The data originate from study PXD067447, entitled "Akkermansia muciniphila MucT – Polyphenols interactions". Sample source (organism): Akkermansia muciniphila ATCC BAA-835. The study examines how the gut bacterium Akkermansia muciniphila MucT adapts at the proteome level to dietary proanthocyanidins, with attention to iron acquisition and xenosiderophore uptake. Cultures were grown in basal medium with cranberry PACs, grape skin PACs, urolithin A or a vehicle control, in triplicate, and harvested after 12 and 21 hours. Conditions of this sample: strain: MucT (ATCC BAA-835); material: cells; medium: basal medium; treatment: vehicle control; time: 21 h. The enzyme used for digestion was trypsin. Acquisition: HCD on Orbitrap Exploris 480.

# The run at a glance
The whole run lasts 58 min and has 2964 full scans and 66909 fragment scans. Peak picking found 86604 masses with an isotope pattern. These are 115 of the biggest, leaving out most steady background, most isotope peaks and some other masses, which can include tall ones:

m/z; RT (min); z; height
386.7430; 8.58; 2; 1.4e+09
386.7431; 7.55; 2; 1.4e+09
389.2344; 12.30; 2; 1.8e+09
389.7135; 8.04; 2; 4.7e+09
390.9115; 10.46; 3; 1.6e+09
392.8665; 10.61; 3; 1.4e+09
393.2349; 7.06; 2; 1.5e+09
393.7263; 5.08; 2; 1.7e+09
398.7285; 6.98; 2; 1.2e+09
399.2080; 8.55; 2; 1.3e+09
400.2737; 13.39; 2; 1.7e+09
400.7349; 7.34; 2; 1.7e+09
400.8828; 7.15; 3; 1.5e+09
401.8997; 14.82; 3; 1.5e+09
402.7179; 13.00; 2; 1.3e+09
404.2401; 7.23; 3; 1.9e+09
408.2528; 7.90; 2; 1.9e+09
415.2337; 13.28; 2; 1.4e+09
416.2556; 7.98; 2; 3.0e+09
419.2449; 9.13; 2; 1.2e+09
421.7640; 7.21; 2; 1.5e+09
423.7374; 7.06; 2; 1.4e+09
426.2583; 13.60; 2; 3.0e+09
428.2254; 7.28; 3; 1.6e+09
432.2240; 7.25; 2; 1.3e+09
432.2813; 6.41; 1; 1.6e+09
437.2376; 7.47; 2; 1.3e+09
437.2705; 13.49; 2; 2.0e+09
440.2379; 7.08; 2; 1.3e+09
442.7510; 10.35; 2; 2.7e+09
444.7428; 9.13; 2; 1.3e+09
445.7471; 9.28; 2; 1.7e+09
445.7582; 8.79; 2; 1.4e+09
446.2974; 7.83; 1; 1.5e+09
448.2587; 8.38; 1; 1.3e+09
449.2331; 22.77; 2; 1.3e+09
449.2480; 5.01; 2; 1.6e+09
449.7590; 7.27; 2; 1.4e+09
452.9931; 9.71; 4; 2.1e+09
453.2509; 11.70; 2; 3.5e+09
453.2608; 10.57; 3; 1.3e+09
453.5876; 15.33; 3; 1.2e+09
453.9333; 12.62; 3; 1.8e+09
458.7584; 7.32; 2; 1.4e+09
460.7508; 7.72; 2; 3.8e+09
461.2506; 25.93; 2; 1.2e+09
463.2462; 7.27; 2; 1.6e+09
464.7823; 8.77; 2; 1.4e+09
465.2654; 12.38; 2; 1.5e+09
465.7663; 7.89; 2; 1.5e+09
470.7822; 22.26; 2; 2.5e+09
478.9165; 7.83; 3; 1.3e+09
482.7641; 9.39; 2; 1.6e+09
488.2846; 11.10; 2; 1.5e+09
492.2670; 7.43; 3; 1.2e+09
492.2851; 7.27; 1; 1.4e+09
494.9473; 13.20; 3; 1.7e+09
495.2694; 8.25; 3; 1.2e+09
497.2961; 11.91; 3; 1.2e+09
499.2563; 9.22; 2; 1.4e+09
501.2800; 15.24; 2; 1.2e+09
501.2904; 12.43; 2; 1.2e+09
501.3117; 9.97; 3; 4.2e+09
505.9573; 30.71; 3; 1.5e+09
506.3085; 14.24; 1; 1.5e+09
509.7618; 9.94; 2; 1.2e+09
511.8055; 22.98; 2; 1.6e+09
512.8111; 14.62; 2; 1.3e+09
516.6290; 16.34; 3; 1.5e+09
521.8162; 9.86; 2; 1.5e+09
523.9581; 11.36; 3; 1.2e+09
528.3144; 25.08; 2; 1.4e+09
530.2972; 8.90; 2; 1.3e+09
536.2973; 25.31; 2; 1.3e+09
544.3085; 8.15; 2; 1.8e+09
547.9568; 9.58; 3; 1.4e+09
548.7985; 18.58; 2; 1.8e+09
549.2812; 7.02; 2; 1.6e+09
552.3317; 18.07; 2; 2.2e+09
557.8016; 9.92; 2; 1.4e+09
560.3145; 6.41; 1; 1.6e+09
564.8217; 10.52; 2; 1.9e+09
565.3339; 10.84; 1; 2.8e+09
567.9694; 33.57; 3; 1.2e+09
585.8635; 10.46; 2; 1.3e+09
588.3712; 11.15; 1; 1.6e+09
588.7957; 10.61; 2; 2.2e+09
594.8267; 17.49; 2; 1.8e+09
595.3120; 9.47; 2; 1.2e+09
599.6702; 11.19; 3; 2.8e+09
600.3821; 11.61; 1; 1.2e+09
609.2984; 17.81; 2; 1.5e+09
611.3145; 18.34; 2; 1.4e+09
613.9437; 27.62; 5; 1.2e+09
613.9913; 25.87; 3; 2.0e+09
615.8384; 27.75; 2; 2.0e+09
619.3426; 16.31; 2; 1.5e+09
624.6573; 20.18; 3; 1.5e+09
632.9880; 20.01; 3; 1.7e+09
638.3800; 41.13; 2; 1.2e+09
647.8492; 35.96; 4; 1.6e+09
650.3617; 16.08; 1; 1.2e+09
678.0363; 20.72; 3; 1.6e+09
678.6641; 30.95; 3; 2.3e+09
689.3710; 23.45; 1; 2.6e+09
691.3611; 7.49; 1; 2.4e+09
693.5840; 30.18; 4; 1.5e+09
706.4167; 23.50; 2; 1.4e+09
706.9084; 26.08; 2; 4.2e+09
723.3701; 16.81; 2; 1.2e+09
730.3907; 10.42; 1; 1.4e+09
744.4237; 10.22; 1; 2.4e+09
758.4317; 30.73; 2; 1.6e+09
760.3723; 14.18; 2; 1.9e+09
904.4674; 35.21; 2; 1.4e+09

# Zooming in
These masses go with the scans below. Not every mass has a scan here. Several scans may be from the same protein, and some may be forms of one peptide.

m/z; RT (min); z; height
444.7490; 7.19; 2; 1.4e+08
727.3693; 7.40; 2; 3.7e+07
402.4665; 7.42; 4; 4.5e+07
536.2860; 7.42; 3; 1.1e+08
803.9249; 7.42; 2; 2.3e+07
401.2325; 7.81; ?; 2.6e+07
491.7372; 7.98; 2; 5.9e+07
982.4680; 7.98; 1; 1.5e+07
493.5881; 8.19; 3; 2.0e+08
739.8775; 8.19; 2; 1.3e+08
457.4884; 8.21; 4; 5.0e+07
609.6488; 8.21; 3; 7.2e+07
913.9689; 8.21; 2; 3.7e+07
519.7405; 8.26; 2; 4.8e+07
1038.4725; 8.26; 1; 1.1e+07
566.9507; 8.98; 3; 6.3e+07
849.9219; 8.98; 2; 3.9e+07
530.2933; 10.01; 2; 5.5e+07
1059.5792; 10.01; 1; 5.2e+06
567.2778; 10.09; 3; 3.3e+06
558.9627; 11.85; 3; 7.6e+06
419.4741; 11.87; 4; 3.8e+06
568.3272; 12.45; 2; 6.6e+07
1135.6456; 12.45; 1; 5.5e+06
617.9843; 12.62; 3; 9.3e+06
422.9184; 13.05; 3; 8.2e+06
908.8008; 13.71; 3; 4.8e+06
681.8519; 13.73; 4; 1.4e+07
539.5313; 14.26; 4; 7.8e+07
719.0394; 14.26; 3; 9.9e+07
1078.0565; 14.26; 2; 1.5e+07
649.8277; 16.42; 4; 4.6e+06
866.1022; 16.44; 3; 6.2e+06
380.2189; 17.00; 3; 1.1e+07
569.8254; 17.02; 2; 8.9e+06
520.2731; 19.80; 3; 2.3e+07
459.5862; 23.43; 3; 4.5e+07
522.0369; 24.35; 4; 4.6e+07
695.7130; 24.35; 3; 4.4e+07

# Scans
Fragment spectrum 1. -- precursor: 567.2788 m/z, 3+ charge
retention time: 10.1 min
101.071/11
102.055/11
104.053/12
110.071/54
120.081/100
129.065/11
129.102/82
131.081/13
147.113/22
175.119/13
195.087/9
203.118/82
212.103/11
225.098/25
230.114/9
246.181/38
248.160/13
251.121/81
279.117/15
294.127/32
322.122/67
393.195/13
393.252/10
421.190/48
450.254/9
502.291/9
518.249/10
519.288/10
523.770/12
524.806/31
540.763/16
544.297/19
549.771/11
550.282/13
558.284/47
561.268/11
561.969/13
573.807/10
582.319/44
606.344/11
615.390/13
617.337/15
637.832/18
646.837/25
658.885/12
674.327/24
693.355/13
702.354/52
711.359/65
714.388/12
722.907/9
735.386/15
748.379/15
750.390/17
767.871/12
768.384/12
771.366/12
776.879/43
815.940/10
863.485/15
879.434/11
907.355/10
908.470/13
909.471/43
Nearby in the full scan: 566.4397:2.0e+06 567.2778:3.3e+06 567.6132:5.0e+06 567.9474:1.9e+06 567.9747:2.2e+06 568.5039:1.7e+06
Likeliest peptide: FMEEN(+0.98)GKKEGVTTTK, probability 0.98
Protein: Peptidyl-prolyl cis-trans isomerase (Amuc_1282, B2URM2)
Ions assigned:
- immonium E, 102.055
- immonium M, 104.053
- immonium F, 120.081
- y1-H2O, 129.102
- y1, 147.113
- y2, 248.160
- a2, 251.121
- b2, 279.117
- y4, 450.254
- y10(2+), 524.806
- p-H2O(3+), 561.268
- y11-NH3(2+), 573.807
- y11(2+), 582.319
- y6, 606.344
- y12-H2O(2+), 637.832
- y12(2+), 646.837
- y13-H2O(2+), 702.354
- y13(2+), 711.359
- y7, 735.386
- y14-H2O(2+), 767.871
- y14(2+), 776.879
- y8, 863.485

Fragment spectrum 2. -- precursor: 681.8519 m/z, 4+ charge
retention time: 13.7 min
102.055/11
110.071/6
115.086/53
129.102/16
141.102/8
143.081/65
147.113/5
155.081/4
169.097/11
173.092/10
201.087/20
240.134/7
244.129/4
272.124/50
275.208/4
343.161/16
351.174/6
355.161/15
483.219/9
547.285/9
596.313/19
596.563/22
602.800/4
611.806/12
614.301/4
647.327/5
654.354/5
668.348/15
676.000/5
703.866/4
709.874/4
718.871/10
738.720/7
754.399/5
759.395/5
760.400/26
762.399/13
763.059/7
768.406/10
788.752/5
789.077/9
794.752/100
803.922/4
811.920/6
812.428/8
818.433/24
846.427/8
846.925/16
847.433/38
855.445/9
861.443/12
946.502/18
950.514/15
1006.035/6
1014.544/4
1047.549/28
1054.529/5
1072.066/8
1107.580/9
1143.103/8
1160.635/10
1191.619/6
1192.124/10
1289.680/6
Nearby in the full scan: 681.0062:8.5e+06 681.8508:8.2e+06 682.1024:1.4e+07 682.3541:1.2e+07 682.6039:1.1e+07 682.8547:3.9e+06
Likeliest peptide: AAEAPAADQPKQEKEITVSPEQMKK, probability 0.99
Protein: Peptidyl-prolyl cis-trans isomerase (Amuc_1282, B2URM2)
Ions assigned:
- immonium E, 102.055
- a2, 115.086
- y1-H2O, 129.102
- int(AP-CO), 141.102
- b2, 143.081
- y1, 147.113
- int(AP), 169.097
- int(AE-CO), 173.092
- int(AE), 201.087
- int(APA), 240.134
- a3, 244.129
- b3, 272.124
- y2, 275.208
- b4, 343.161
- int(PEQ), 355.161
- int(PAADQ), 483.219
- int(PEQMK), 614.301
- y19(3+), 738.720
- y6, 760.400
- y20(3+), 762.399
- y21(3+), 794.752
- y22(3+), 818.433
- y7, 847.433
- y23(3+), 861.443
- y8, 946.502
- y16(2+), 950.514
- y17-NH3(2+), 1006.035
- y17(2+), 1014.544
- y9, 1047.549
- y18(2+), 1072.066
- y19(2+), 1107.580
- y20(2+), 1143.103
- y10, 1160.635
- y21(2+), 1191.619
- y21(2+) 13C, 1192.124
- y11, 1289.680

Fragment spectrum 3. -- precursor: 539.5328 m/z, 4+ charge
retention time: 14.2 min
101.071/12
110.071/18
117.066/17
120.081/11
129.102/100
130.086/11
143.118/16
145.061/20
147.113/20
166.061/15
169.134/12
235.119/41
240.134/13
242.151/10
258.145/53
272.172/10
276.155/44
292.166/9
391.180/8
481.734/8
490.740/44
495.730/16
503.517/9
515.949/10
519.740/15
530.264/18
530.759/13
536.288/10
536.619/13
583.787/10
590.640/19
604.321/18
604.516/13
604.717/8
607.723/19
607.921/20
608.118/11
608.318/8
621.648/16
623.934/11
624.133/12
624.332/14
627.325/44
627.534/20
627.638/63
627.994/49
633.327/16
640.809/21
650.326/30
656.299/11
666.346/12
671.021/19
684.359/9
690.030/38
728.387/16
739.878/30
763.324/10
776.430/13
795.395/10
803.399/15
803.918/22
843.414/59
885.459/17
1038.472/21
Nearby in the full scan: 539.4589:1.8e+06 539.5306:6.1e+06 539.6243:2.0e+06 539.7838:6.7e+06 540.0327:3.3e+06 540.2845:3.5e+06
Likeliest peptide: SGLQYKVVNKGGEEKFDEK, probability 0.99
Protein: Peptidyl-prolyl cis-trans isomerase (Amuc_1282, B2URM2)
Ions assigned:
- immonium Q, 101.071
- a2, 117.066
- immonium F, 120.081
- y1-H2O, 129.102
- y1-NH3, 130.086
- b2, 145.061
- y1, 147.113
- b3-H2O, 240.134
- b3, 258.145
- y2, 276.155
- y3, 391.180
- y17(4+), 503.517
- y9(2+), 519.740
- y14(3+), 536.288
- y14(3+) 13C, 536.619
- y10(2+), 583.787
- y15(3+), 590.640
- b17(3+), 627.325
- y16(3+), 633.327
- y11(2+), 640.809
- y5, 666.346
- y17(3+), 671.021
- y18(3+), 690.030
- y13(2+), 739.878
- b7, 776.430
- y6, 795.395
- y14(2+), 803.918
- y15(2+), 885.459
- y9, 1038.472

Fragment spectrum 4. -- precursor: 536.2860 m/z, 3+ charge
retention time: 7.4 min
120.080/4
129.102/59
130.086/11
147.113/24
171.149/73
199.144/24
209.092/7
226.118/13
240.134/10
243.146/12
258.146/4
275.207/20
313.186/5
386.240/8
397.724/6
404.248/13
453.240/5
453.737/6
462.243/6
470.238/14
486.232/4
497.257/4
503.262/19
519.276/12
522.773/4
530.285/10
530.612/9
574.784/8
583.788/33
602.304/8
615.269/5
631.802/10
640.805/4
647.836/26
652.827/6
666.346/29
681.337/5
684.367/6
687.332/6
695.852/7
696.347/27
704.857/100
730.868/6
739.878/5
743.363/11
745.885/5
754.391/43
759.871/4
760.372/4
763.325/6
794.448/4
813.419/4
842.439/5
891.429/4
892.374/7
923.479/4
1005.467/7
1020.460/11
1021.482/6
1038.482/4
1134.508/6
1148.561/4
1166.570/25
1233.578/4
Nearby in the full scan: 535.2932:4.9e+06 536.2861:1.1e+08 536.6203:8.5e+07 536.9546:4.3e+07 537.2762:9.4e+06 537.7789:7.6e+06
Likeliest peptide: VVNKGGEEKFDEKK, probability 0.99
Protein: Peptidyl-prolyl cis-trans isomerase (Amuc_1282, B2URM2)
Ions assigned:
- immonium F, 120.080
- y1-H2O, 129.102
- y1-NH3, 130.086
- y1, 147.113
- a2, 171.149
- b2, 199.144
- int(EK-H2O), 240.134
- int(NK), 243.146
- int(EK), 258.146
- y2, 275.207
- b3, 313.186
- y3-H2O, 386.240
- y6(2+), 397.724
- y3, 404.248
- y7-H2O(2+), 453.240
- y7-NH3(2+), 453.737
- y7(2+), 462.243
- y12(3+), 470.238
- y13(3+), 503.262
- y4, 519.276
- p-H2O(3+), 530.285
- p-NH3(3+), 530.612
- y10-H2O(2+), 574.784
- y10(2+), 583.788
- b11(2+), 602.304
- y11(2+), 647.836
- y5, 666.346
- b7, 684.367
- y12-H2O(2+), 695.852
- y12-NH3(2+), 696.347
- y12(2+), 704.857
- b13(2+), 730.868
- y13-NH3(2+), 745.885
- y13(2+), 754.391
- y6, 794.448
- y7, 923.479
- y10-H2O, 1148.561
- y10, 1166.570

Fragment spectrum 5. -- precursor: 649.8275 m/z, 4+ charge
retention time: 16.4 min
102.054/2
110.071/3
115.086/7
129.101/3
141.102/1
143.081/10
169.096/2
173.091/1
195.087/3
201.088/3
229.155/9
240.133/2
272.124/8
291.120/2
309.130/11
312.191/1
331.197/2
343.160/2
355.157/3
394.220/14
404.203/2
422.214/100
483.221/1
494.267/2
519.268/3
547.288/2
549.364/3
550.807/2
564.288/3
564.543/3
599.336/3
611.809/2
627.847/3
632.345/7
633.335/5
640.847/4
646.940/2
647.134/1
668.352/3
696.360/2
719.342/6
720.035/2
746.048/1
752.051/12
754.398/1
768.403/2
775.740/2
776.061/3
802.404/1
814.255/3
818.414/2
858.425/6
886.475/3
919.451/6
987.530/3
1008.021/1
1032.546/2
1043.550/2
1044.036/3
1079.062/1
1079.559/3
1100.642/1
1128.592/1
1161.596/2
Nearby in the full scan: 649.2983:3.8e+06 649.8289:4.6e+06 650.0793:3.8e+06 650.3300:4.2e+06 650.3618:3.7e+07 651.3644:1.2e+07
Compared with scan 2, the neutral mass is about 128.10 Da lighter. Recurring here: that scan's b2, b3 and b4. Moved by the same mass: that scan's y7 to 719.342 (y6 here), y8 to 818.414 (y7 here), y9 to 919.451 (y8 here), y10 to 1032.546 (y9 here), y11 to 1161.596 (y10 here).
Likeliest peptide: AAEAPAADQPKQEKEITVSPEQMK, probability 0.90
Protein: Peptidyl-prolyl cis-trans isomerase (Amuc_1282, B2URM2)
Ions assigned:
- immonium E, 102.054
- a2, 115.086
- b2, 143.081
- b3, 272.124
- b4, 343.160
- b5-H2O, 422.214
- int(PAADQ), 483.221
- b7-H2O, 564.288
- y6, 719.342
- y20(3+), 752.051
- y21(3+), 775.740
- y7, 818.414
- y15(2+), 886.475
- y8, 919.451
- y17(2+), 1008.021
- y9, 1032.546
- y18(2+), 1043.550
- y19(2+), 1079.062
- y19(2+) 13C, 1079.559
- y10, 1161.596

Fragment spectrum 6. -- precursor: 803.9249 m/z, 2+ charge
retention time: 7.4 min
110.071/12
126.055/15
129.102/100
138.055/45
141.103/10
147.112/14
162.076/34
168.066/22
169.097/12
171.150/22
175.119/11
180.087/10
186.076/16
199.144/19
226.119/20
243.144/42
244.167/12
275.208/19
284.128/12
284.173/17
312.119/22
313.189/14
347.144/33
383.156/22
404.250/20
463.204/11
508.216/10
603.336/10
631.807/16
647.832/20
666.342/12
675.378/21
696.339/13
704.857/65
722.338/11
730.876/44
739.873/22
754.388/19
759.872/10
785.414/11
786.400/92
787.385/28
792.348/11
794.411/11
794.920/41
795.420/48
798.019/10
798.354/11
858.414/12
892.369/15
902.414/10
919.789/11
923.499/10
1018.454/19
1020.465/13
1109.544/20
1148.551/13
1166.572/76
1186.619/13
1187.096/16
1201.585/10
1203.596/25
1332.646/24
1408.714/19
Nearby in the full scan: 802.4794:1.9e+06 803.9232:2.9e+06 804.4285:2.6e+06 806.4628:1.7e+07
The same neutral mass as scan 4, in a different charge state and at about the same time. Recurring here: that scan's y2, y3, y5, y7, y10, y11(2+), y12(2+) and y13(2+).
Likeliest peptide: VVNKGGEEKFDEKK, probability 0.99
Protein: Peptidyl-prolyl cis-trans isomerase (Amuc_1282, B2URM2)
Ions assigned:
- y1-H2O, 129.102
- y1, 147.112
- a2, 171.150
- b2, 199.144
- int(KGG), 243.144
- y2, 275.208
- b3, 313.189
- y3, 404.250
- y11(2+), 647.832
- y5, 666.342
- y12-NH3(2+), 696.339
- y12(2+), 704.857
- b13(2+), 730.876
- y13(2+), 754.388
- p-H2O(2+), 794.920
- p-NH3(2+), 795.420
- y7, 923.499
- y9, 1109.544
- y10-H2O, 1148.551
- y10, 1166.572
- b11, 1203.596
- b12, 1332.646
- y12, 1408.714

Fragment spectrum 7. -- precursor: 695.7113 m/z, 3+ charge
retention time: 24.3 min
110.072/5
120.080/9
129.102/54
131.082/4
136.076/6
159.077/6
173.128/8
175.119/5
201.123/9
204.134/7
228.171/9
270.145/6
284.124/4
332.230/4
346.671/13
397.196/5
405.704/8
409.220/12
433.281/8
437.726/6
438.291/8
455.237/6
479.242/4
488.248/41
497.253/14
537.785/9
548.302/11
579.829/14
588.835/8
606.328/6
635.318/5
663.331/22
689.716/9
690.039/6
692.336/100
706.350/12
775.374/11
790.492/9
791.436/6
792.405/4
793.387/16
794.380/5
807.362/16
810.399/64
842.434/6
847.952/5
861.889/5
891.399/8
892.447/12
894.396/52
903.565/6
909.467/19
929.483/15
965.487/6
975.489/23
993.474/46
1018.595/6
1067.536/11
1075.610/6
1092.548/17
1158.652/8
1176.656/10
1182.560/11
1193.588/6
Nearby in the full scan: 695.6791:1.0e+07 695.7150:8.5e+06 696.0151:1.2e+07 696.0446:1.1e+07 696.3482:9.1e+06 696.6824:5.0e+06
Likeliest peptide: VKYKGTLLDGTVFDDTKGK, probability 0.99
Protein: Peptidyl-prolyl cis-trans isomerase (Amuc_1282, B2URM2)
Ions assigned:
- immonium F, 120.080
- y1-H2O, 129.102
- immonium Y, 136.076
- int(TV-CO), 173.128
- int(TV), 201.123
- y2, 204.134
- b2, 228.171
- y3, 332.230
- y7(2+), 405.704
- y4, 433.281
- y8(2+), 455.237
- y9-NH3(2+), 497.253
- y5, 548.302
- b11-H2O(2+), 579.829
- b11(2+), 588.835
- y6, 663.331
- p-H2O(3+), 689.716
- p-NH3(3+), 690.039
- y7, 810.399
- y16(2+), 847.952
- y8-NH3, 892.447
- b8, 903.565
- y8, 909.467
- y17(2+), 929.483
- b9, 1018.595
- y10, 1067.536
- b10, 1075.610
- b11-H2O, 1158.652
- b11, 1176.656
- y11, 1182.560
Probably mixed in: SAAKNYASVTVVSDPADYAR [z=3] - b2 159.077, y1 175.119, y3 409.220, b6 635.318, y6 692.336, b7 706.350, b8 793.387, y7 807.362, y8 894.396

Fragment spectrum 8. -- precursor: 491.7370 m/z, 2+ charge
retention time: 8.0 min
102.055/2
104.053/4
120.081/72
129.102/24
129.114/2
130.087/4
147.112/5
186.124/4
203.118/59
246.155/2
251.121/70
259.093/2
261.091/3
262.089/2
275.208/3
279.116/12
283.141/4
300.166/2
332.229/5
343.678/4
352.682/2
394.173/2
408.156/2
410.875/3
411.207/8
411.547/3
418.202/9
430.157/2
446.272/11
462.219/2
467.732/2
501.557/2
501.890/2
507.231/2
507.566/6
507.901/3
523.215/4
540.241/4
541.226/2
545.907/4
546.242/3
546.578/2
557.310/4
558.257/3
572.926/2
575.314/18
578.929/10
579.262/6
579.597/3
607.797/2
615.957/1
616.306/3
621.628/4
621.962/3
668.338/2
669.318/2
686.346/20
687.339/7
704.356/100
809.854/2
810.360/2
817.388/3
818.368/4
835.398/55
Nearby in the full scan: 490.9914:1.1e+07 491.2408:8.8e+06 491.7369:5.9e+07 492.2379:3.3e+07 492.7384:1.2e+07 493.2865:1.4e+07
Compared with scan 1, this peptide measures about 717.36 Da lighter. The peaks in common include that scan's b2 and y1. Moved by the same mass, divided by the ion's charge: scan 1's y13(2+) to 352.682 (y6(2+) here), y14(2+) to 418.202 (y7(2+) here).
Likeliest peptide: FMEENGKK, probability 0.99
Protein: Peptidyl-prolyl cis-trans isomerase (Amuc_1282, B2URM2)
Ions assigned:
- immonium E, 102.055
- immonium M, 104.053
- immonium F, 120.081
- y1-H2O, 129.102
- y1-NH3, 130.087
- y1, 147.112
- int(GK), 186.124
- a2, 251.121
- int(EE), 259.093
- int(ME), 261.091
- y2, 275.208
- b2, 279.116
- int(NGK), 300.166
- y3, 332.229
- y6-H2O(2+), 343.678
- y6(2+), 352.682
- b3, 408.156
- y7(2+), 418.202
- int(EENG), 430.157
- y4, 446.272
- y5-H2O, 557.310
- y5, 575.314
- y6-H2O, 686.346
- y6, 704.356
- y7-H2O, 817.388
- y7-NH3, 818.368
- y7, 835.398

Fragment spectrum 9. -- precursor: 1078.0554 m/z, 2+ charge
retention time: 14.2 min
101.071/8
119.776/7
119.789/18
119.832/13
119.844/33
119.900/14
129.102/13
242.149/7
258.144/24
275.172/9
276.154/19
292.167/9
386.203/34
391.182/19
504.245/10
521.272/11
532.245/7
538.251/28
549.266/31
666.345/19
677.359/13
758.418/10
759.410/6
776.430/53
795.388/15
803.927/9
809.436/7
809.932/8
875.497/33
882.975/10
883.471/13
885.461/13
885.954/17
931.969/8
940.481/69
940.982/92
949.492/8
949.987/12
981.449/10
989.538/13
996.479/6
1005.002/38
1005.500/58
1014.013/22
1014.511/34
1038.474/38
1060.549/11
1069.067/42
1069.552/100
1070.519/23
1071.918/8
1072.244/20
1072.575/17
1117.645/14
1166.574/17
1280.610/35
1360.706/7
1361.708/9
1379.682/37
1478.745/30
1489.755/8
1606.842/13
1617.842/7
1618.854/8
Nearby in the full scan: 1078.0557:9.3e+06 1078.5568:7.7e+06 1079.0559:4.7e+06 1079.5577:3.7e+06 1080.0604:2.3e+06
Same neutral mass as scan 3, at another charge and at about the same time. Shared peaks include scan 3's b7, y2, y3, y5, y6, y9, y14(2+) and y15(2+).
Likeliest peptide: SGLQYKVVNKGGEEKFDEK, probability 0.99
Protein: Peptidyl-prolyl cis-trans isomerase (Amuc_1282, B2URM2)
Ions assigned:
- immonium Q, 101.071
- y1-H2O, 129.102
- int(LQ), 242.149
- b3, 258.144
- y2, 276.154
- int(YK), 292.167
- b4, 386.203
- y3, 391.182
- a5, 521.272
- b5-NH3, 532.245
- y4, 538.251
- b5, 549.266
- y5, 666.345
- b6, 677.359
- b7-H2O, 758.418
- b7-NH3, 759.410
- b7, 776.430
- y6, 795.388
- y14(2+), 803.927
- b15(2+), 809.436
- b15(2+) 13C, 809.932
- b8, 875.497
- b16(2+), 882.975
- b16(2+) 13C, 883.471
- y15(2+), 885.461
- b17-NH3(2+), 931.969
- b17(2+), 940.481
- y16-NH3(2+), 940.982
- y16(2+), 949.492
- y16(2+) 13C, 949.987
- y8, 981.449
- b9, 989.538
- b18-NH3(2+), 996.479
- b18(2+), 1005.002
- b18(2+) 13C, 1005.500
- y9, 1038.474
- p-NH3(2+), 1069.552
- b10, 1117.645
- y10, 1166.574
- y11, 1280.610
- y12, 1379.682
- y13, 1478.745
- b14, 1489.755
- y14, 1606.842
- b15, 1617.842
- b15 13C, 1618.854

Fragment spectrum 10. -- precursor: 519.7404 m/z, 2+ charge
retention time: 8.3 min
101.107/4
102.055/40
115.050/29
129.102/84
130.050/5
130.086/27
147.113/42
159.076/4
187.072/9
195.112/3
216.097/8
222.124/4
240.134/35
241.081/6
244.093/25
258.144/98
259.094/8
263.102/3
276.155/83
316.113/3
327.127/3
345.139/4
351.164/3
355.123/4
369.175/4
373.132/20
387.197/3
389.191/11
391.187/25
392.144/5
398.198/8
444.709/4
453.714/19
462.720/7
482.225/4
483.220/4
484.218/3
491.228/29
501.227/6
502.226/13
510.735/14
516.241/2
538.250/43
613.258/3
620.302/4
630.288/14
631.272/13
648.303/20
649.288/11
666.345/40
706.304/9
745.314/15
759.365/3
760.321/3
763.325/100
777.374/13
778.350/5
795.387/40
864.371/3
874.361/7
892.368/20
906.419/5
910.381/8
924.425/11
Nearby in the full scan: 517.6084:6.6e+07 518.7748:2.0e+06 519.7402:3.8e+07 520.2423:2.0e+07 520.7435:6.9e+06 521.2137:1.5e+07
Compared with scan 9, this peptide measures about 1116.63 Da lighter. The peaks in common include that scan's y2, y4, y5 and y6. Moved by the same mass: that scan's b14 to 373.132 (b4 here).
Likeliest peptide: GGEEKFDEK, probability 0.99
Protein: Peptidyl-prolyl cis-trans isomerase (Amuc_1282, B2URM2)
Ions assigned:
- immonium K, 101.107
- immonium E, 102.055
- b2, 115.050
- y1-H2O, 129.102
- y1-NH3, 130.086
- y1, 147.113
- int(GE-CO), 159.076
- int(GE), 187.072
- a3, 216.097
- int(EE-H2O), 241.081
- b3, 244.093
- y2-H2O, 258.144
- int(EE), 259.094
- int(FD), 263.102
- y2, 276.155
- int(GEE), 316.113
- a4, 345.139
- b4-H2O, 355.123
- b4, 373.132
- y6-H2O(2+), 389.191
- int(FDE), 392.144
- y6(2+), 398.198
- y7-H2O(2+), 453.714
- y7(2+), 462.720
- y8-H2O(2+), 482.225
- b5-H2O, 483.220
- y8(2+), 491.228
- b5, 501.227
- p-H2O(2+), 510.735
- y4, 538.250
- a6, 620.302
- b6-H2O, 630.288
- b6-NH3, 631.272
- b6, 648.303
- y5, 666.345
- b7-H2O, 745.314
- b7, 763.325
- y6-H2O, 777.374
- y6, 795.387
- a8, 864.371
- b8-H2O, 874.361
- b8, 892.368
- y7-H2O, 906.419
- y7, 924.425

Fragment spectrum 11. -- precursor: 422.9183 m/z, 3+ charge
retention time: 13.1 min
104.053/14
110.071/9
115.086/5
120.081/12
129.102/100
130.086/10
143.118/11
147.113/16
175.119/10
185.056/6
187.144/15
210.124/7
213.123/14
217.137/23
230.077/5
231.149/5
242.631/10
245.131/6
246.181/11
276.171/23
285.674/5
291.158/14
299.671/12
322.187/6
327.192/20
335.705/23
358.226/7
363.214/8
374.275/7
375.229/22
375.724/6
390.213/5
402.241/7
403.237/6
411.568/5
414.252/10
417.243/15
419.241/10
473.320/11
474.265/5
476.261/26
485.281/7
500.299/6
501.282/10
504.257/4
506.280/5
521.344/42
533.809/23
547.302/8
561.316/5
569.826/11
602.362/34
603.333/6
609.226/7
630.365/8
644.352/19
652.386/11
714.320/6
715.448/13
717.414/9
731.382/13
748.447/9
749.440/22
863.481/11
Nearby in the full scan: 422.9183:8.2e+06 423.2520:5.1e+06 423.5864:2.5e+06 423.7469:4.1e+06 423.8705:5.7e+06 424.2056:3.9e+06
Likeliest peptide: KFKNPMFKVK, probability 0.99
Protein: Peptidyl-prolyl cis-trans isomerase (Amuc_1282, B2URM2)
Ions assigned:
- immonium M, 104.053
- immonium F, 120.081
- y1-H2O, 129.102
- y1-NH3, 130.086
- y1, 147.113
- y2, 246.181
- b2, 276.171
- b5-NH3(2+), 299.671
- y3, 374.275
- int(FKN), 390.213
- p-NH3(3+), 417.243
- b4-H2O, 500.299
- b4-NH3, 501.282
- int(MFKV), 506.280
- y4, 521.344
- y9-NH3(2+), 561.316
- y9(2+), 569.826
- int(PMFKV), 603.333
- y5, 652.386
- y6, 749.440
- y7, 863.481
Probably mixed in: DNATHSPAGPFR [z=3] - y1 175.119, b2 230.077, y2 322.187, y3 419.241, y4 476.261, y5 547.302, y6 644.352, y7 731.382

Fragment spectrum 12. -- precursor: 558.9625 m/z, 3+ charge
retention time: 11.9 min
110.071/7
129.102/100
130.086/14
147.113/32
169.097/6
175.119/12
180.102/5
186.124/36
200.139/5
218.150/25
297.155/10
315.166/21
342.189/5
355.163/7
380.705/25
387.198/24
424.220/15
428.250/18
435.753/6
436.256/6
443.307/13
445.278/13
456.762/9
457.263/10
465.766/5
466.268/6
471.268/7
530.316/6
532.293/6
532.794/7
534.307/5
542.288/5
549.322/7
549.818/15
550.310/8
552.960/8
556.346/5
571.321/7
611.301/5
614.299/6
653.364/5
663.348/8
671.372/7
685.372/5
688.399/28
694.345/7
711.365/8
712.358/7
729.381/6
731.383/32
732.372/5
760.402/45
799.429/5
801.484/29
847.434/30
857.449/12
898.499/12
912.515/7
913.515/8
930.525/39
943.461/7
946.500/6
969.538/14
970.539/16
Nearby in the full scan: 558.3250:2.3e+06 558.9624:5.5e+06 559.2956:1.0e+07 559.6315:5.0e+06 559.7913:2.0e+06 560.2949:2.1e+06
Against scan 2, the neutral mass is about 1049.51 Da lighter. Shared peaks include that scan's y1, y6, y7 and y8.
Likeliest peptide: QEKEITVSPEQMKK, probability 0.90
Protein: Peptidyl-prolyl cis-trans isomerase (Amuc_1282, B2URM2)
Ions assigned:
- y1-H2O, 129.102
- y1-NH3, 130.086
- y1, 147.113
- int(PEQ), 355.163
- y6(2+), 380.705
- y7(2+), 424.220
- y4, 534.307
- p-H2O(3+), 552.960
- b5-NH3, 611.301
- int(PEQMK), 614.299
- y5, 663.348
- b6-H2O, 711.365
- b6-NH3, 712.358
- b6, 729.381
- y6, 760.402
- y7, 847.434
- y8, 946.500

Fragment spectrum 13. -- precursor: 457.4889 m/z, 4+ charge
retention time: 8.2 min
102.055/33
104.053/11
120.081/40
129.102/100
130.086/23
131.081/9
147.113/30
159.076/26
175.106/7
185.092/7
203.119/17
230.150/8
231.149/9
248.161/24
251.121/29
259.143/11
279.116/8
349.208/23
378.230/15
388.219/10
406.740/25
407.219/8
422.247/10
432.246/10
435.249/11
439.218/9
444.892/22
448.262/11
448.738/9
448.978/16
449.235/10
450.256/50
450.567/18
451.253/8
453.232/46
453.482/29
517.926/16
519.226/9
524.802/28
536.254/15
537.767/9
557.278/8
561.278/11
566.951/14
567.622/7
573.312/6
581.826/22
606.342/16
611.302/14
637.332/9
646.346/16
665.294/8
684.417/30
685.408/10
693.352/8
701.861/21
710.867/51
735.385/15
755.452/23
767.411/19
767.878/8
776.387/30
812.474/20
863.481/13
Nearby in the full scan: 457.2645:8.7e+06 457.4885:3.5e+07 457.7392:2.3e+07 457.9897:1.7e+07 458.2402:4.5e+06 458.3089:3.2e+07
Against scan 1, this peptide measures about 127.11 Da heavier. Shared peaks include scan 1's y1, y2, y4, y6, y7, y8 and y10(2+).
Likeliest peptide: KFMEENGKKEGVTTTK, probability 0.99
Protein: Peptidyl-prolyl cis-trans isomerase (Amuc_1282, B2URM2)
Ions assigned:
- immonium E, 102.055
- immonium M, 104.053
- immonium F, 120.081
- y1-H2O, 129.102
- y1-NH3, 130.086
- y1, 147.113
- y3(2+), 175.106
- y2-H2O, 230.150
- y2, 248.161
- int(FM-CO), 251.121
- b2-NH3, 259.143
- int(FM), 279.116
- y3, 349.208
- y11(3+), 388.219
- y8(2+), 432.246
- y4, 450.256
- p-NH3(4+), 453.232
- p-NH3(4+) 13C, 453.482
- y14(3+), 517.926
- b4-NH3, 519.226
- y10(2+), 524.802
- b4, 536.254
- y15(3+), 566.951
- y11-NH3(2+), 573.312
- y11(2+), 581.826
- y6, 606.342
- b10(2+), 611.302
- y12(2+), 646.346
- b5, 665.294
- y13-H2O(2+), 701.861
- y13(2+), 710.867
- y7, 735.385
- y14-NH3(2+), 767.878
- y14(2+), 776.387
- y8, 863.481

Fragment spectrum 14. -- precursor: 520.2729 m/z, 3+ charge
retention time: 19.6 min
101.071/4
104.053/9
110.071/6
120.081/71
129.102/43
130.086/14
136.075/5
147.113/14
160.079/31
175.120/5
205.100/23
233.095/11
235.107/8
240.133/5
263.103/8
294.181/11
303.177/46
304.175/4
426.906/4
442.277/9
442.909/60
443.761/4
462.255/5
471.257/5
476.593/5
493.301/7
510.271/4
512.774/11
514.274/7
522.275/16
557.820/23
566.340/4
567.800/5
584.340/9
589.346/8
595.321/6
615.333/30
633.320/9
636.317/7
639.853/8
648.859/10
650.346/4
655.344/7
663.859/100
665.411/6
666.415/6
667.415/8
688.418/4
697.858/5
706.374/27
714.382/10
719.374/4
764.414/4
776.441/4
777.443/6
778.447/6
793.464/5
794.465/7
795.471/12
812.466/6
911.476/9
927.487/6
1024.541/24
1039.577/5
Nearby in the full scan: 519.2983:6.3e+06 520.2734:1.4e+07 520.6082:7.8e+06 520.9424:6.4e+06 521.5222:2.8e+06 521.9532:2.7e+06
Likeliest peptide: FDEKKFKNPMFK, probability 0.99
Protein: Peptidyl-prolyl cis-trans isomerase (Amuc_1282, B2URM2)
Ions assigned:
- immonium M, 104.053
- immonium F, 120.081
- y1-H2O, 129.102
- y1-NH3, 130.086
- y1, 147.113
- a2, 235.107
- b2, 263.103
- y2, 294.181
- b7(2+), 462.255
- b8-H2O(2+), 510.271
- p-H2O(3+), 514.274
- y4, 522.275
- b9(2+), 567.800
- y9(2+), 584.340
- b10(2+), 633.320
- y5, 636.317
- y10-H2O(2+), 639.853
- y10(2+), 648.859
- y11(2+), 706.374
- y6, 764.414
- y7, 911.476
- y8, 1039.577

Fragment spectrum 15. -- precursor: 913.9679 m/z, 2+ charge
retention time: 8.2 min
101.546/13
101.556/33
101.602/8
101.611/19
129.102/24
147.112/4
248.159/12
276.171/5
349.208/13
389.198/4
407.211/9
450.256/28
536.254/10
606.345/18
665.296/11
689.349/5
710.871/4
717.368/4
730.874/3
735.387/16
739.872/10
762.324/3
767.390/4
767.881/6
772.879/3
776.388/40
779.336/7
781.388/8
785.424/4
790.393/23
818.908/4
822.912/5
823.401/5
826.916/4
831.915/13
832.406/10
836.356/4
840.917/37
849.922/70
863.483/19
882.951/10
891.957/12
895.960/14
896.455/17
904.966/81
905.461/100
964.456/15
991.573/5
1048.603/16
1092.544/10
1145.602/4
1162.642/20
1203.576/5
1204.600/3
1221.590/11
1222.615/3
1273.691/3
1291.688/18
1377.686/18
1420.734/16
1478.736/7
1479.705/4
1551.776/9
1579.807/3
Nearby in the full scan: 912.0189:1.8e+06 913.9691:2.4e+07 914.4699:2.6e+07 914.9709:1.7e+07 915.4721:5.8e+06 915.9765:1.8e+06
Same neutral mass as scan 13, at another charge and at about the same time. Recurring here: that scan's y2, y3, y4, y6, y7, y8, y13(2+) and y14(2+).
Likeliest peptide: KFMEENGKKEGVTTTK, probability 0.99
Protein: Peptidyl-prolyl cis-trans isomerase (Amuc_1282, B2URM2)
Ions assigned:
- y1-H2O, 129.102
- y1, 147.112
- y2, 248.159
- b2, 276.171
- y3, 349.208
- b3-H2O, 389.198
- b3, 407.211
- y4, 450.256
- b4, 536.254
- y6, 606.345
- b5, 665.296
- b12(2+), 689.349
- y13(2+), 710.871
- y7-H2O, 717.368
- b13-H2O(2+), 730.874
- y7, 735.387
- b13(2+), 739.872
- b6-NH3, 762.324
- y14-H2O(2+), 767.390
- y14-NH3(2+), 767.881
- y14(2+), 776.388
- b6, 779.336
- b14-H2O(2+), 781.388
- b14(2+), 790.393
- b15-H2O(2+), 831.915
- b15-NH3(2+), 832.406
- b7, 836.356
- b15(2+), 840.917
- y15(2+), 849.922
- y8, 863.483
- p-H2O(2+), 904.966
- p-NH3(2+), 905.461
- b8, 964.456
- y9, 991.573
- y10, 1048.603
- b9, 1092.544
- y11-NH3, 1145.602
- y11, 1162.642
- b10-H2O, 1203.576
- b10, 1221.590
- y12-H2O, 1273.691
- y12, 1291.688
- b12, 1377.686
- y13, 1420.734
- b13, 1478.736
- y14, 1551.776

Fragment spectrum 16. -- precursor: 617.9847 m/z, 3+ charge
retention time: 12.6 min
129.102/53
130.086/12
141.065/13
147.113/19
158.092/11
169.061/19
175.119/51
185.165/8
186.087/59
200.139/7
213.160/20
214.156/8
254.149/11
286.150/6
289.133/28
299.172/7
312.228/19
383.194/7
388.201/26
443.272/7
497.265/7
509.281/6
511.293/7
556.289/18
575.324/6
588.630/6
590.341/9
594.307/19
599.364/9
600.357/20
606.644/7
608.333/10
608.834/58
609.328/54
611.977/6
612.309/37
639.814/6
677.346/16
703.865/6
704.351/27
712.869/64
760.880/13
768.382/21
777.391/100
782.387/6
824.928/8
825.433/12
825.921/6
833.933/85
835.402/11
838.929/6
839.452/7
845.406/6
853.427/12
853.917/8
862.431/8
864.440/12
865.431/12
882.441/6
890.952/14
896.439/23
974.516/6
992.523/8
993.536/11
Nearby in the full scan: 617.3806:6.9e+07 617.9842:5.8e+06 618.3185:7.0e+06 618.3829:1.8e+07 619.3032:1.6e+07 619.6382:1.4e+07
Against scan 8, this peptide measures about 869.47 Da heavier. Shared peaks include scan 8's y1, y5, y6 and y7.
Likeliest peptide: ANLEASRKFMEENGKK, probability 0.99
Protein: Peptidyl-prolyl cis-trans isomerase (Amuc_1282, B2URM2)
Ions assigned:
- y1-H2O, 129.102
- y1-NH3, 130.086
- y1, 147.113
- a2, 158.092
- b2-NH3, 169.061
- b2, 186.087
- b3, 299.172
- int(ASRK), 443.272
- b9(2+), 509.281
- y14(3+), 556.289
- y5, 575.324
- y15(3+), 594.307
- p-H2O(3+), 611.977
- p-NH3(3+), 612.309
- y11(2+), 677.346
- y12-H2O(2+), 703.865
- y6, 704.351
- y12(2+), 712.869
- y13-H2O(2+), 768.382
- y13(2+), 777.391
- y14-H2O(2+), 824.928
- y14-NH3(2+), 825.433
- y14(2+), 833.933
- y7, 835.402
- b15(2+), 853.427
- y15-NH3(2+), 882.441
- y15(2+), 890.952

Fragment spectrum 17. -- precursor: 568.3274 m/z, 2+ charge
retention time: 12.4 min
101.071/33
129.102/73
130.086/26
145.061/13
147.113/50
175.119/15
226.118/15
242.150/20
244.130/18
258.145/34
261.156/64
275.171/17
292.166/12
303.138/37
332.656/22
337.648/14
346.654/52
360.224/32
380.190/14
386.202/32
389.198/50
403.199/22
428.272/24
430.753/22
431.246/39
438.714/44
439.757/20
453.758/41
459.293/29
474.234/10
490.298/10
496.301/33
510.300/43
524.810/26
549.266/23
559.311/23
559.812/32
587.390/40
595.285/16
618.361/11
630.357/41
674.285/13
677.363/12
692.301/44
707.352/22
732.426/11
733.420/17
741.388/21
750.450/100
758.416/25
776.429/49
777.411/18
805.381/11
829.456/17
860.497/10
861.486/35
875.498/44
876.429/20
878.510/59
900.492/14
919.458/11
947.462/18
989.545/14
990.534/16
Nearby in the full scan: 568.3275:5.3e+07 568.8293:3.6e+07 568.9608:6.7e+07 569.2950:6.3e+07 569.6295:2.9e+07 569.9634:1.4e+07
Against scan 9, the neutral mass is about 1019.46 Da lighter. Shared peaks include scan 9's b3, b4, b5, b6, b7, b8 and b9. Moved by the same mass: that scan's y10 to 147.113 (y1 here), y11 to 261.156 (y2 here), y12 to 360.224 (y3 here), y13 to 459.293 (y4 here), y14 to 587.390 (y5 here).
Likeliest peptide: SGLQYKVVNK, probability 0.99
Protein: Peptidyl-prolyl cis-trans isomerase (Amuc_1282, B2URM2)
Ions assigned:
- immonium Q, 101.071
- y1-H2O, 129.102
- y1-NH3, 130.086
- b2, 145.061
- y1, 147.113
- int(LQ), 242.150
- y2-NH3, 244.130
- b3, 258.145
- y2, 261.156
- int(YK), 292.166
- y3, 360.224
- b4, 386.202
- y7-NH3(2+), 431.246
- y7(2+), 439.757
- y4, 459.293
- y8(2+), 496.301
- y9(2+), 524.810
- b5, 549.266
- p-NH3(2+), 559.812
- y5, 587.390
- b6, 677.363
- y6-NH3, 733.420
- y6, 750.450
- b7-H2O, 758.416
- b7, 776.429
- y7-NH3, 861.486
- b8, 875.498
- y7, 878.510
- b9, 989.545

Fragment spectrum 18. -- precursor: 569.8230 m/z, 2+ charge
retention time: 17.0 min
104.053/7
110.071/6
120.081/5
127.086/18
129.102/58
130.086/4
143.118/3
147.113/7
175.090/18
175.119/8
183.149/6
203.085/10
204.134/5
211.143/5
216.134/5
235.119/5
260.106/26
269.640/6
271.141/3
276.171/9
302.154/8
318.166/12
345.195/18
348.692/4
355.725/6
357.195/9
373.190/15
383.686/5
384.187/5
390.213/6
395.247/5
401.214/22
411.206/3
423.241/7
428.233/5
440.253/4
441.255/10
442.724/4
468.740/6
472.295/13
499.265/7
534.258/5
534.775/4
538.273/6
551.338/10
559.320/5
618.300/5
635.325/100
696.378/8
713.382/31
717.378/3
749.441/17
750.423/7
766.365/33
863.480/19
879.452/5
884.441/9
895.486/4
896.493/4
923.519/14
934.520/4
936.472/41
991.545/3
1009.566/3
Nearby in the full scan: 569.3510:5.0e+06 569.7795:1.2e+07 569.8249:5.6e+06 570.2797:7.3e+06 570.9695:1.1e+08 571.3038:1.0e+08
Relative to scan 11, this peptide measures about 128.10 Da lighter. The peaks in common include that scan's y1, y6 and y7.
Likeliest peptide: FKNPMFKVK, probability 0.90
Protein: Peptidyl-prolyl cis-trans isomerase (Amuc_1282, B2URM2)
Ions assigned:
- immonium M, 104.053
- immonium F, 120.081
- y1-H2O, 129.102
- y1-NH3, 130.086
- y1, 147.113
- b2, 276.171
- b3-NH3, 373.190
- b3, 390.213
- b5, 618.300
- y6, 749.441
- y7, 863.480

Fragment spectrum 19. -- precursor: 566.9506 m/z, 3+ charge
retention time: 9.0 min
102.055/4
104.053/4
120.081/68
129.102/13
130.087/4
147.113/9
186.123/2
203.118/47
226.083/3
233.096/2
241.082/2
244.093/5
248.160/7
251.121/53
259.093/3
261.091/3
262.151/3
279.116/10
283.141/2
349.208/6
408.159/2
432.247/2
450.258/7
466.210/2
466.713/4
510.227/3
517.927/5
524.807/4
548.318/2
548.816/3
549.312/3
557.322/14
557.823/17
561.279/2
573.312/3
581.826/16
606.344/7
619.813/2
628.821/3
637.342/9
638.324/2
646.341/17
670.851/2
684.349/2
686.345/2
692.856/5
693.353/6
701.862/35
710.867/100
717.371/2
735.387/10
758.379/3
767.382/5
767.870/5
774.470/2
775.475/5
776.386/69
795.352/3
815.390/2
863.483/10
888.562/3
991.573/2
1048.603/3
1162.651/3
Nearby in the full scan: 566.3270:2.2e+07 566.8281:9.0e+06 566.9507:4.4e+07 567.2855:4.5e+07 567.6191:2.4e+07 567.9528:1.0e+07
Relative to scan 1, the neutral mass is about 0.98 Da lighter. Recurring here: scan 1's b2, y1, y2, y4, y6, y7, y8 and y10(2+). Moved by the same mass, divided by the ion's charge: scan 1's y11(2+) to 581.826, y12(2+) to 646.341, y13(2+) to 710.867, y14(2+) to 776.386.
Likeliest peptide: FMEENGKKEGVTTTK, probability 0.99
Protein: Peptidyl-prolyl cis-trans isomerase (Amuc_1282, B2URM2)
Ions assigned:
- immonium E, 102.055
- immonium M, 104.053
- immonium F, 120.081
- y1-H2O, 129.102
- y1-NH3, 130.087
- y1, 147.113
- int(GK), 186.123
- int(EN-H2O), 226.083
- int(ME-CO), 233.096
- int(EE-H2O), 241.082
- int(EN), 244.093
- y2, 248.160
- a2, 251.121
- int(EE), 259.093
- int(ME), 261.091
- b2, 279.116
- y3, 349.208
- b3, 408.159
- y8(2+), 432.247
- y4, 450.258
- y14(3+), 517.927
- y10(2+), 524.807
- p-NH3(3+), 561.279
- y11-NH3(2+), 573.312
- y11(2+), 581.826
- y6, 606.344
- y12-H2O(2+), 637.342
- y12(2+), 646.341
- y13-H2O(2+), 701.862
- y13(2+), 710.867
- y7-H2O, 717.371
- y7, 735.387
- y14-H2O(2+), 767.382
- b14-H2O(2+), 767.870
- y14(2+), 776.386
- y8, 863.483
- y9, 991.573
- y10, 1048.603
- y11, 1162.651

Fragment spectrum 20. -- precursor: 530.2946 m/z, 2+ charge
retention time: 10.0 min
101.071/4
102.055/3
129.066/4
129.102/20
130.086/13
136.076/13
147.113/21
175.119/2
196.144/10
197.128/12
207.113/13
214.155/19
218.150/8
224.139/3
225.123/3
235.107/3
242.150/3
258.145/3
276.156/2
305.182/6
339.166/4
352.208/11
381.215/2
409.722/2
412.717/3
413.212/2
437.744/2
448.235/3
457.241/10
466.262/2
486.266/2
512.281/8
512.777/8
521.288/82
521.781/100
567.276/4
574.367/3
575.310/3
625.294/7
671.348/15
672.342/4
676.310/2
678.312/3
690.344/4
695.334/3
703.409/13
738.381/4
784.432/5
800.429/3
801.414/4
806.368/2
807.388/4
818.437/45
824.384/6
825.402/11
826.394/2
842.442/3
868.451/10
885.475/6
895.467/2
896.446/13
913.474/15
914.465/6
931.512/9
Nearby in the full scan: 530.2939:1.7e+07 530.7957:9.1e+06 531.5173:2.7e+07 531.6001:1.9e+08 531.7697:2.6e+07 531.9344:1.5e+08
Likeliest peptide: QIDERISAK, probability 0.99
Protein: Peptidyl-prolyl cis-trans isomerase (Amuc_1282, B2URM2)
Ions assigned:
- a1, 101.071
- immonium E, 102.055
- y1-H2O, 129.102
- y1-NH3, 130.086
- y1, 147.113
- a2, 214.155
- y2, 218.150
- b2-H2O, 224.139
- b2-NH3, 225.123
- b2, 242.150
- y3, 305.182
- b3-H2O, 339.166
- y6(2+), 352.208
- y7(2+), 409.722
- b7-H2O(2+), 412.717
- b7-NH3(2+), 413.212
- b8-H2O(2+), 448.235
- b8(2+), 457.241
- y8(2+), 466.262
- int(ERIS), 486.266
- p-H2O(2+), 521.288
- p-NH3(2+), 521.781
- y5, 574.367
- b5-NH3, 625.294
- y6, 703.409
- b6-NH3, 738.381
- y7-H2O, 800.429
- y7-NH3, 801.414
- y7, 818.437
- b7, 842.442
- a8, 885.475
- b8-H2O, 895.467
- b8-NH3, 896.446
- b8, 913.474
- y8, 931.512

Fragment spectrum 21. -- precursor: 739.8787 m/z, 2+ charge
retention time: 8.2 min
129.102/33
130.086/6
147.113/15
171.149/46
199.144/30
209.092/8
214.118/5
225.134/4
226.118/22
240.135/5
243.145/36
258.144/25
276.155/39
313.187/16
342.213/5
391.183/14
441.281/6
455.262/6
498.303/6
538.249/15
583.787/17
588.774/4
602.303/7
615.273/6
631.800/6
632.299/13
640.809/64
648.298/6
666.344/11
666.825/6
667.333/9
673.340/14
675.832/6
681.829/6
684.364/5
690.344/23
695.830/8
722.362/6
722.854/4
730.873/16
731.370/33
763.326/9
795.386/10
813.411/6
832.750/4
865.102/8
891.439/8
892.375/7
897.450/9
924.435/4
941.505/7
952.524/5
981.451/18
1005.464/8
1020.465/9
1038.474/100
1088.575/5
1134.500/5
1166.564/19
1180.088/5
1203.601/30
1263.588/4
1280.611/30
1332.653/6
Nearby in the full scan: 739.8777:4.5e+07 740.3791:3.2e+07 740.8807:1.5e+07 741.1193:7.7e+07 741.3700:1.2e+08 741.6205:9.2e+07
Relative to scan 6, this peptide measures about 128.09 Da lighter. The peaks in common include scan 6's b2, b3, b11, b12 and y1. Shifted by that mass, divided by the ion's charge: that scan's b13(2+) to 666.825 (b12(2+) here), y3 to 276.155 (y2 here), y5 to 538.249 (y4 here), y9 to 981.451 (y8 here), y10 to 1038.474 (y9 here).
Likeliest peptide: VVNKGGEEKFDEK, probability 0.99
Protein: Peptidyl-prolyl cis-trans isomerase (Amuc_1282, B2URM2)
Ions assigned:
- y1-H2O, 129.102
- y1-NH3, 130.086
- y1, 147.113
- a2, 171.149
- b2, 199.144
- int(VN), 214.118
- int(NK), 243.145
- y2-H2O, 258.144
- y2, 276.155
- b3, 313.187
- int(VNK), 342.213
- y3, 391.183
- b4, 441.281
- b5, 498.303
- y4, 538.249
- y10(2+), 583.787
- b11(2+), 602.303
- y11-H2O(2+), 631.800
- y11-NH3(2+), 632.299
- y11(2+), 640.809
- y5, 666.344
- b12(2+), 666.825
- b12(2+) 13C, 667.333
- y12-NH3(2+), 681.829
- b7, 684.364
- y12(2+), 690.344
- p-H2O(2+), 730.873
- p-NH3(2+), 731.370
- y6, 795.386
- b8, 813.411
- y7, 924.435
- b9, 941.505
- y8, 981.451
- y9-H2O, 1020.465
- y9, 1038.474
- b10, 1088.575
- y10, 1166.564
- b11, 1203.601
- y11-NH3, 1263.588
- y11, 1280.611
- b12, 1332.653

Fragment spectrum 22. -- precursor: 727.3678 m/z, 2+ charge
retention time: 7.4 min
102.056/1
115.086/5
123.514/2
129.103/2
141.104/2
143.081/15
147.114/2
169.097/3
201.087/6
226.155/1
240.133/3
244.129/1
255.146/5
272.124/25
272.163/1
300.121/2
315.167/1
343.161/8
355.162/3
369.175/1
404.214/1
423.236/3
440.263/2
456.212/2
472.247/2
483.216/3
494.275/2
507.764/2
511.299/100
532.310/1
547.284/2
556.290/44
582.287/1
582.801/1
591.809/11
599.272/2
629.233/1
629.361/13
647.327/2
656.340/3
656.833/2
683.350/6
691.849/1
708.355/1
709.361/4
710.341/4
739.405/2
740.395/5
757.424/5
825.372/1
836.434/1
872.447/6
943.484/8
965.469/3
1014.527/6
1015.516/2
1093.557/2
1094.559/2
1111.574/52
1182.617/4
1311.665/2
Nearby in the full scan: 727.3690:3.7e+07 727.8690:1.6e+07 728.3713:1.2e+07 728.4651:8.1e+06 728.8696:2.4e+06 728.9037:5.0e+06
Against scan 5, the neutral mass is about 1142.56 Da lighter. Shared peaks include scan 5's b2, b3 and b4.
Likeliest peptide: AAEAPAADQPKQEK, probability 0.99
Protein: Peptidyl-prolyl cis-trans isomerase (Amuc_1282, B2URM2)
Ions assigned:
- immonium E, 102.056
- a2, 115.086
- y1-H2O, 129.103
- int(AP-CO), 141.104
- b2, 143.081
- y1, 147.114
- int(AP), 169.097
- int(AE), 201.087
- int(PK), 226.155
- int(APA), 240.133
- a3, 244.129
- b3, 272.124
- a4, 315.167
- b4, 343.161
- int(PAAD), 355.162
- int(AEAP), 369.175
- y3, 404.214
- y8(2+), 472.247
- y9(2+), 507.764
- y4, 532.310
- y10-H2O(2+), 547.284
- y10(2+), 556.290
- b7, 582.287
- y11-H2O(2+), 582.801
- y11(2+), 591.809
- y5, 629.361
- y12-H2O(2+), 647.327
- y13(2+), 691.849
- y6-H2O, 739.405
- y6-NH3, 740.395
- y6, 757.424
- b9, 825.372
- y7, 872.447
- y8, 943.484
- y9, 1014.527
- y10-H2O, 1093.557
- y10-H2O 13C, 1094.559
- y10, 1111.574
- y11, 1182.617
- y12, 1311.665

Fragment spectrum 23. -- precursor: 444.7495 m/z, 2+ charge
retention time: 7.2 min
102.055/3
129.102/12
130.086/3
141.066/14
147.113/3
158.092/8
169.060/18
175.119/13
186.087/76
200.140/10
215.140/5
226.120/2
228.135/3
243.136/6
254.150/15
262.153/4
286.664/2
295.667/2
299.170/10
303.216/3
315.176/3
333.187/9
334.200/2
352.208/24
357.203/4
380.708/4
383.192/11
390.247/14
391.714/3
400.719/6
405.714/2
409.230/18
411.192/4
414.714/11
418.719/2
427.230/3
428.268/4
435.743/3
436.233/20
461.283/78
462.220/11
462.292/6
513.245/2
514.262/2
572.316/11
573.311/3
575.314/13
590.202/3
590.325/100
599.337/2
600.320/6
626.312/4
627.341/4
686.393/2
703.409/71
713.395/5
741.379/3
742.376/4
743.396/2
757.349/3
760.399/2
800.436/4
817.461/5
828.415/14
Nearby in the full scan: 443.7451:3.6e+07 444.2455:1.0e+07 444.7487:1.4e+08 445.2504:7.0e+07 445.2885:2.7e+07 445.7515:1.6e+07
Relative to scan 16, this peptide measures about 963.45 Da lighter. Recurring here: that scan's b2, b3 and y1. Moved by the same mass, divided by the ion's charge: that scan's y13(2+) to 295.667 (y5(2+) here), y14(2+) to 352.208 (y6(2+) here), y15(2+) to 409.230 (y7(2+) here).
Likeliest peptide: ANLEASRK, probability 0.99
Protein: Peptidyl-prolyl cis-trans isomerase (Amuc_1282, B2URM2)
Ions assigned:
- immonium E, 102.055
- y1-H2O, 129.102
- y1-NH3, 130.086
- y1, 147.113
- a2, 158.092
- b2-NH3, 169.060
- b2, 186.087
- int(NL-CO), 200.140
- int(LE-CO), 215.140
- int(NL), 228.135
- int(LE), 243.136
- y5-H2O(2+), 286.664
- y5(2+), 295.667
- b3, 299.170
- y2, 303.216
- int(ASR), 315.176
- y6(2+), 352.208
- y3, 390.247
- y7-NH3(2+), 400.719
- y7(2+), 409.230
- b4-NH3, 411.192
- p-H2O(2+), 435.743
- p-NH3(2+), 436.233
- y4, 461.283
- y5-H2O, 572.316
- y5, 590.325
- y6, 703.409
- b7, 742.376
- y7, 817.461

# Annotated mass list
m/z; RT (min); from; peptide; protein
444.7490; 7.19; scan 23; ANLEASRK; Peptidyl-prolyl cis-trans isomerase (B2URM2)
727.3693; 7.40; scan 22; AAEAPAADQPKQEK; Peptidyl-prolyl cis-trans isomerase (B2URM2)
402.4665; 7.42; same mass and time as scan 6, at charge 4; VVNKGGEEKFDEKK; Peptidyl-prolyl cis-trans isomerase (B2URM2)
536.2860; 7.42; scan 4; VVNKGGEEKFDEKK; Peptidyl-prolyl cis-trans isomerase (B2URM2)
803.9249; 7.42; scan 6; VVNKGGEEKFDEKK; Peptidyl-prolyl cis-trans isomerase (B2URM2)
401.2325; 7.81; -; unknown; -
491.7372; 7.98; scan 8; FMEENGKK; Peptidyl-prolyl cis-trans isomerase (B2URM2)
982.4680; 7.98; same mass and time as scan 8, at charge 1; FMEENGKK; Peptidyl-prolyl cis-trans isomerase (B2URM2)
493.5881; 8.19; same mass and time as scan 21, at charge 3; VVNKGGEEKFDEK; Peptidyl-prolyl cis-trans isomerase (B2URM2)
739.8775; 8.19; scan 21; VVNKGGEEKFDEK; Peptidyl-prolyl cis-trans isomerase (B2URM2)
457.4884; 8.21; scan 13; KFMEENGKKEGVTTTK; Peptidyl-prolyl cis-trans isomerase (B2URM2)
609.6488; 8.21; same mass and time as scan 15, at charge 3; KFMEENGKKEGVTTTK; Peptidyl-prolyl cis-trans isomerase (B2URM2)
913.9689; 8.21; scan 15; KFMEENGKKEGVTTTK; Peptidyl-prolyl cis-trans isomerase (B2URM2)
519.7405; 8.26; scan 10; GGEEKFDEK; Peptidyl-prolyl cis-trans isomerase (B2URM2)
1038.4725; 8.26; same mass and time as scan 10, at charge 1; GGEEKFDEK; Peptidyl-prolyl cis-trans isomerase (B2URM2)
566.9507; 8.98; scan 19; FMEENGKKEGVTTTK; Peptidyl-prolyl cis-trans isomerase (B2URM2)
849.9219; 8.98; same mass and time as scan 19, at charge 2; FMEENGKKEGVTTTK; Peptidyl-prolyl cis-trans isomerase (B2URM2)
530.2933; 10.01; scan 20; QIDERISAK; Peptidyl-prolyl cis-trans isomerase (B2URM2)
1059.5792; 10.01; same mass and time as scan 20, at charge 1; QIDERISAK; Peptidyl-prolyl cis-trans isomerase (B2URM2)
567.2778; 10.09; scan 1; FMEEN(+0.98)GKKEGVTTTK; Peptidyl-prolyl cis-trans isomerase (B2URM2)
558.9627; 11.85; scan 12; QEKEITVSPEQMKK; Peptidyl-prolyl cis-trans isomerase (B2URM2)
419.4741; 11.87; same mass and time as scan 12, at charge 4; QEKEITVSPEQMKK; Peptidyl-prolyl cis-trans isomerase (B2URM2)
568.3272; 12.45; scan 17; SGLQYKVVNK; Peptidyl-prolyl cis-trans isomerase (B2URM2)
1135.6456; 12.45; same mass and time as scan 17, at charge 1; SGLQYKVVNK; Peptidyl-prolyl cis-trans isomerase (B2URM2)
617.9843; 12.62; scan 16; ANLEASRKFMEENGKK; Peptidyl-prolyl cis-trans isomerase (B2URM2)
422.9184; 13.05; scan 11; KFKNPMFKVK; Peptidyl-prolyl cis-trans isomerase (B2URM2)
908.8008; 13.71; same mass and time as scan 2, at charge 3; AAEAPAADQPKQEKEITVSPEQMKK; Peptidyl-prolyl cis-trans isomerase (B2URM2)
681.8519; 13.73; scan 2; AAEAPAADQPKQEKEITVSPEQMKK; Peptidyl-prolyl cis-trans isomerase (B2URM2)
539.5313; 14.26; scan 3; SGLQYKVVNKGGEEKFDEK; Peptidyl-prolyl cis-trans isomerase (B2URM2)
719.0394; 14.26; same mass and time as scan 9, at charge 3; SGLQYKVVNKGGEEKFDEK; Peptidyl-prolyl cis-trans isomerase (B2URM2)
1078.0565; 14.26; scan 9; SGLQYKVVNKGGEEKFDEK; Peptidyl-prolyl cis-trans isomerase (B2URM2)
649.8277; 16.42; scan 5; AAEAPAADQPKQEKEITVSPEQMK; Peptidyl-prolyl cis-trans isomerase (B2URM2)
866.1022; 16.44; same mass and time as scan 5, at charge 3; AAEAPAADQPKQEKEITVSPEQMK; Peptidyl-prolyl cis-trans isomerase (B2URM2)
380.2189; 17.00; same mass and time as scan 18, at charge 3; FKNPMFKVK; Peptidyl-prolyl cis-trans isomerase (B2URM2)
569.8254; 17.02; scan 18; FKNPMFKVK; Peptidyl-prolyl cis-trans isomerase (B2URM2)
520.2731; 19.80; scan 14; FDEKKFKNPMFK; Peptidyl-prolyl cis-trans isomerase (B2URM2)
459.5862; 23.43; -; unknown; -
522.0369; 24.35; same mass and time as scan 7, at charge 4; VKYKGTLLDGTVFDDTKGK; Peptidyl-prolyl cis-trans isomerase (B2URM2)
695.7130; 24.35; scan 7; VKYKGTLLDGTVFDDTKGK; Peptidyl-prolyl cis-trans isomerase (B2URM2)

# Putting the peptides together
- Scans 1, 2, 3, 4, 5, 6, 7, 8, 9, 10, 11, 12, 13, 14, 15, 16, 17, 18, 19, 20, 21, 22 and 23: 19 peptides of Peptidyl-prolyl cis-trans isomerase (Amuc_1282, B2URM2). These scans cover residues 26-50, 109-117 and 120-188 of its 277 residues.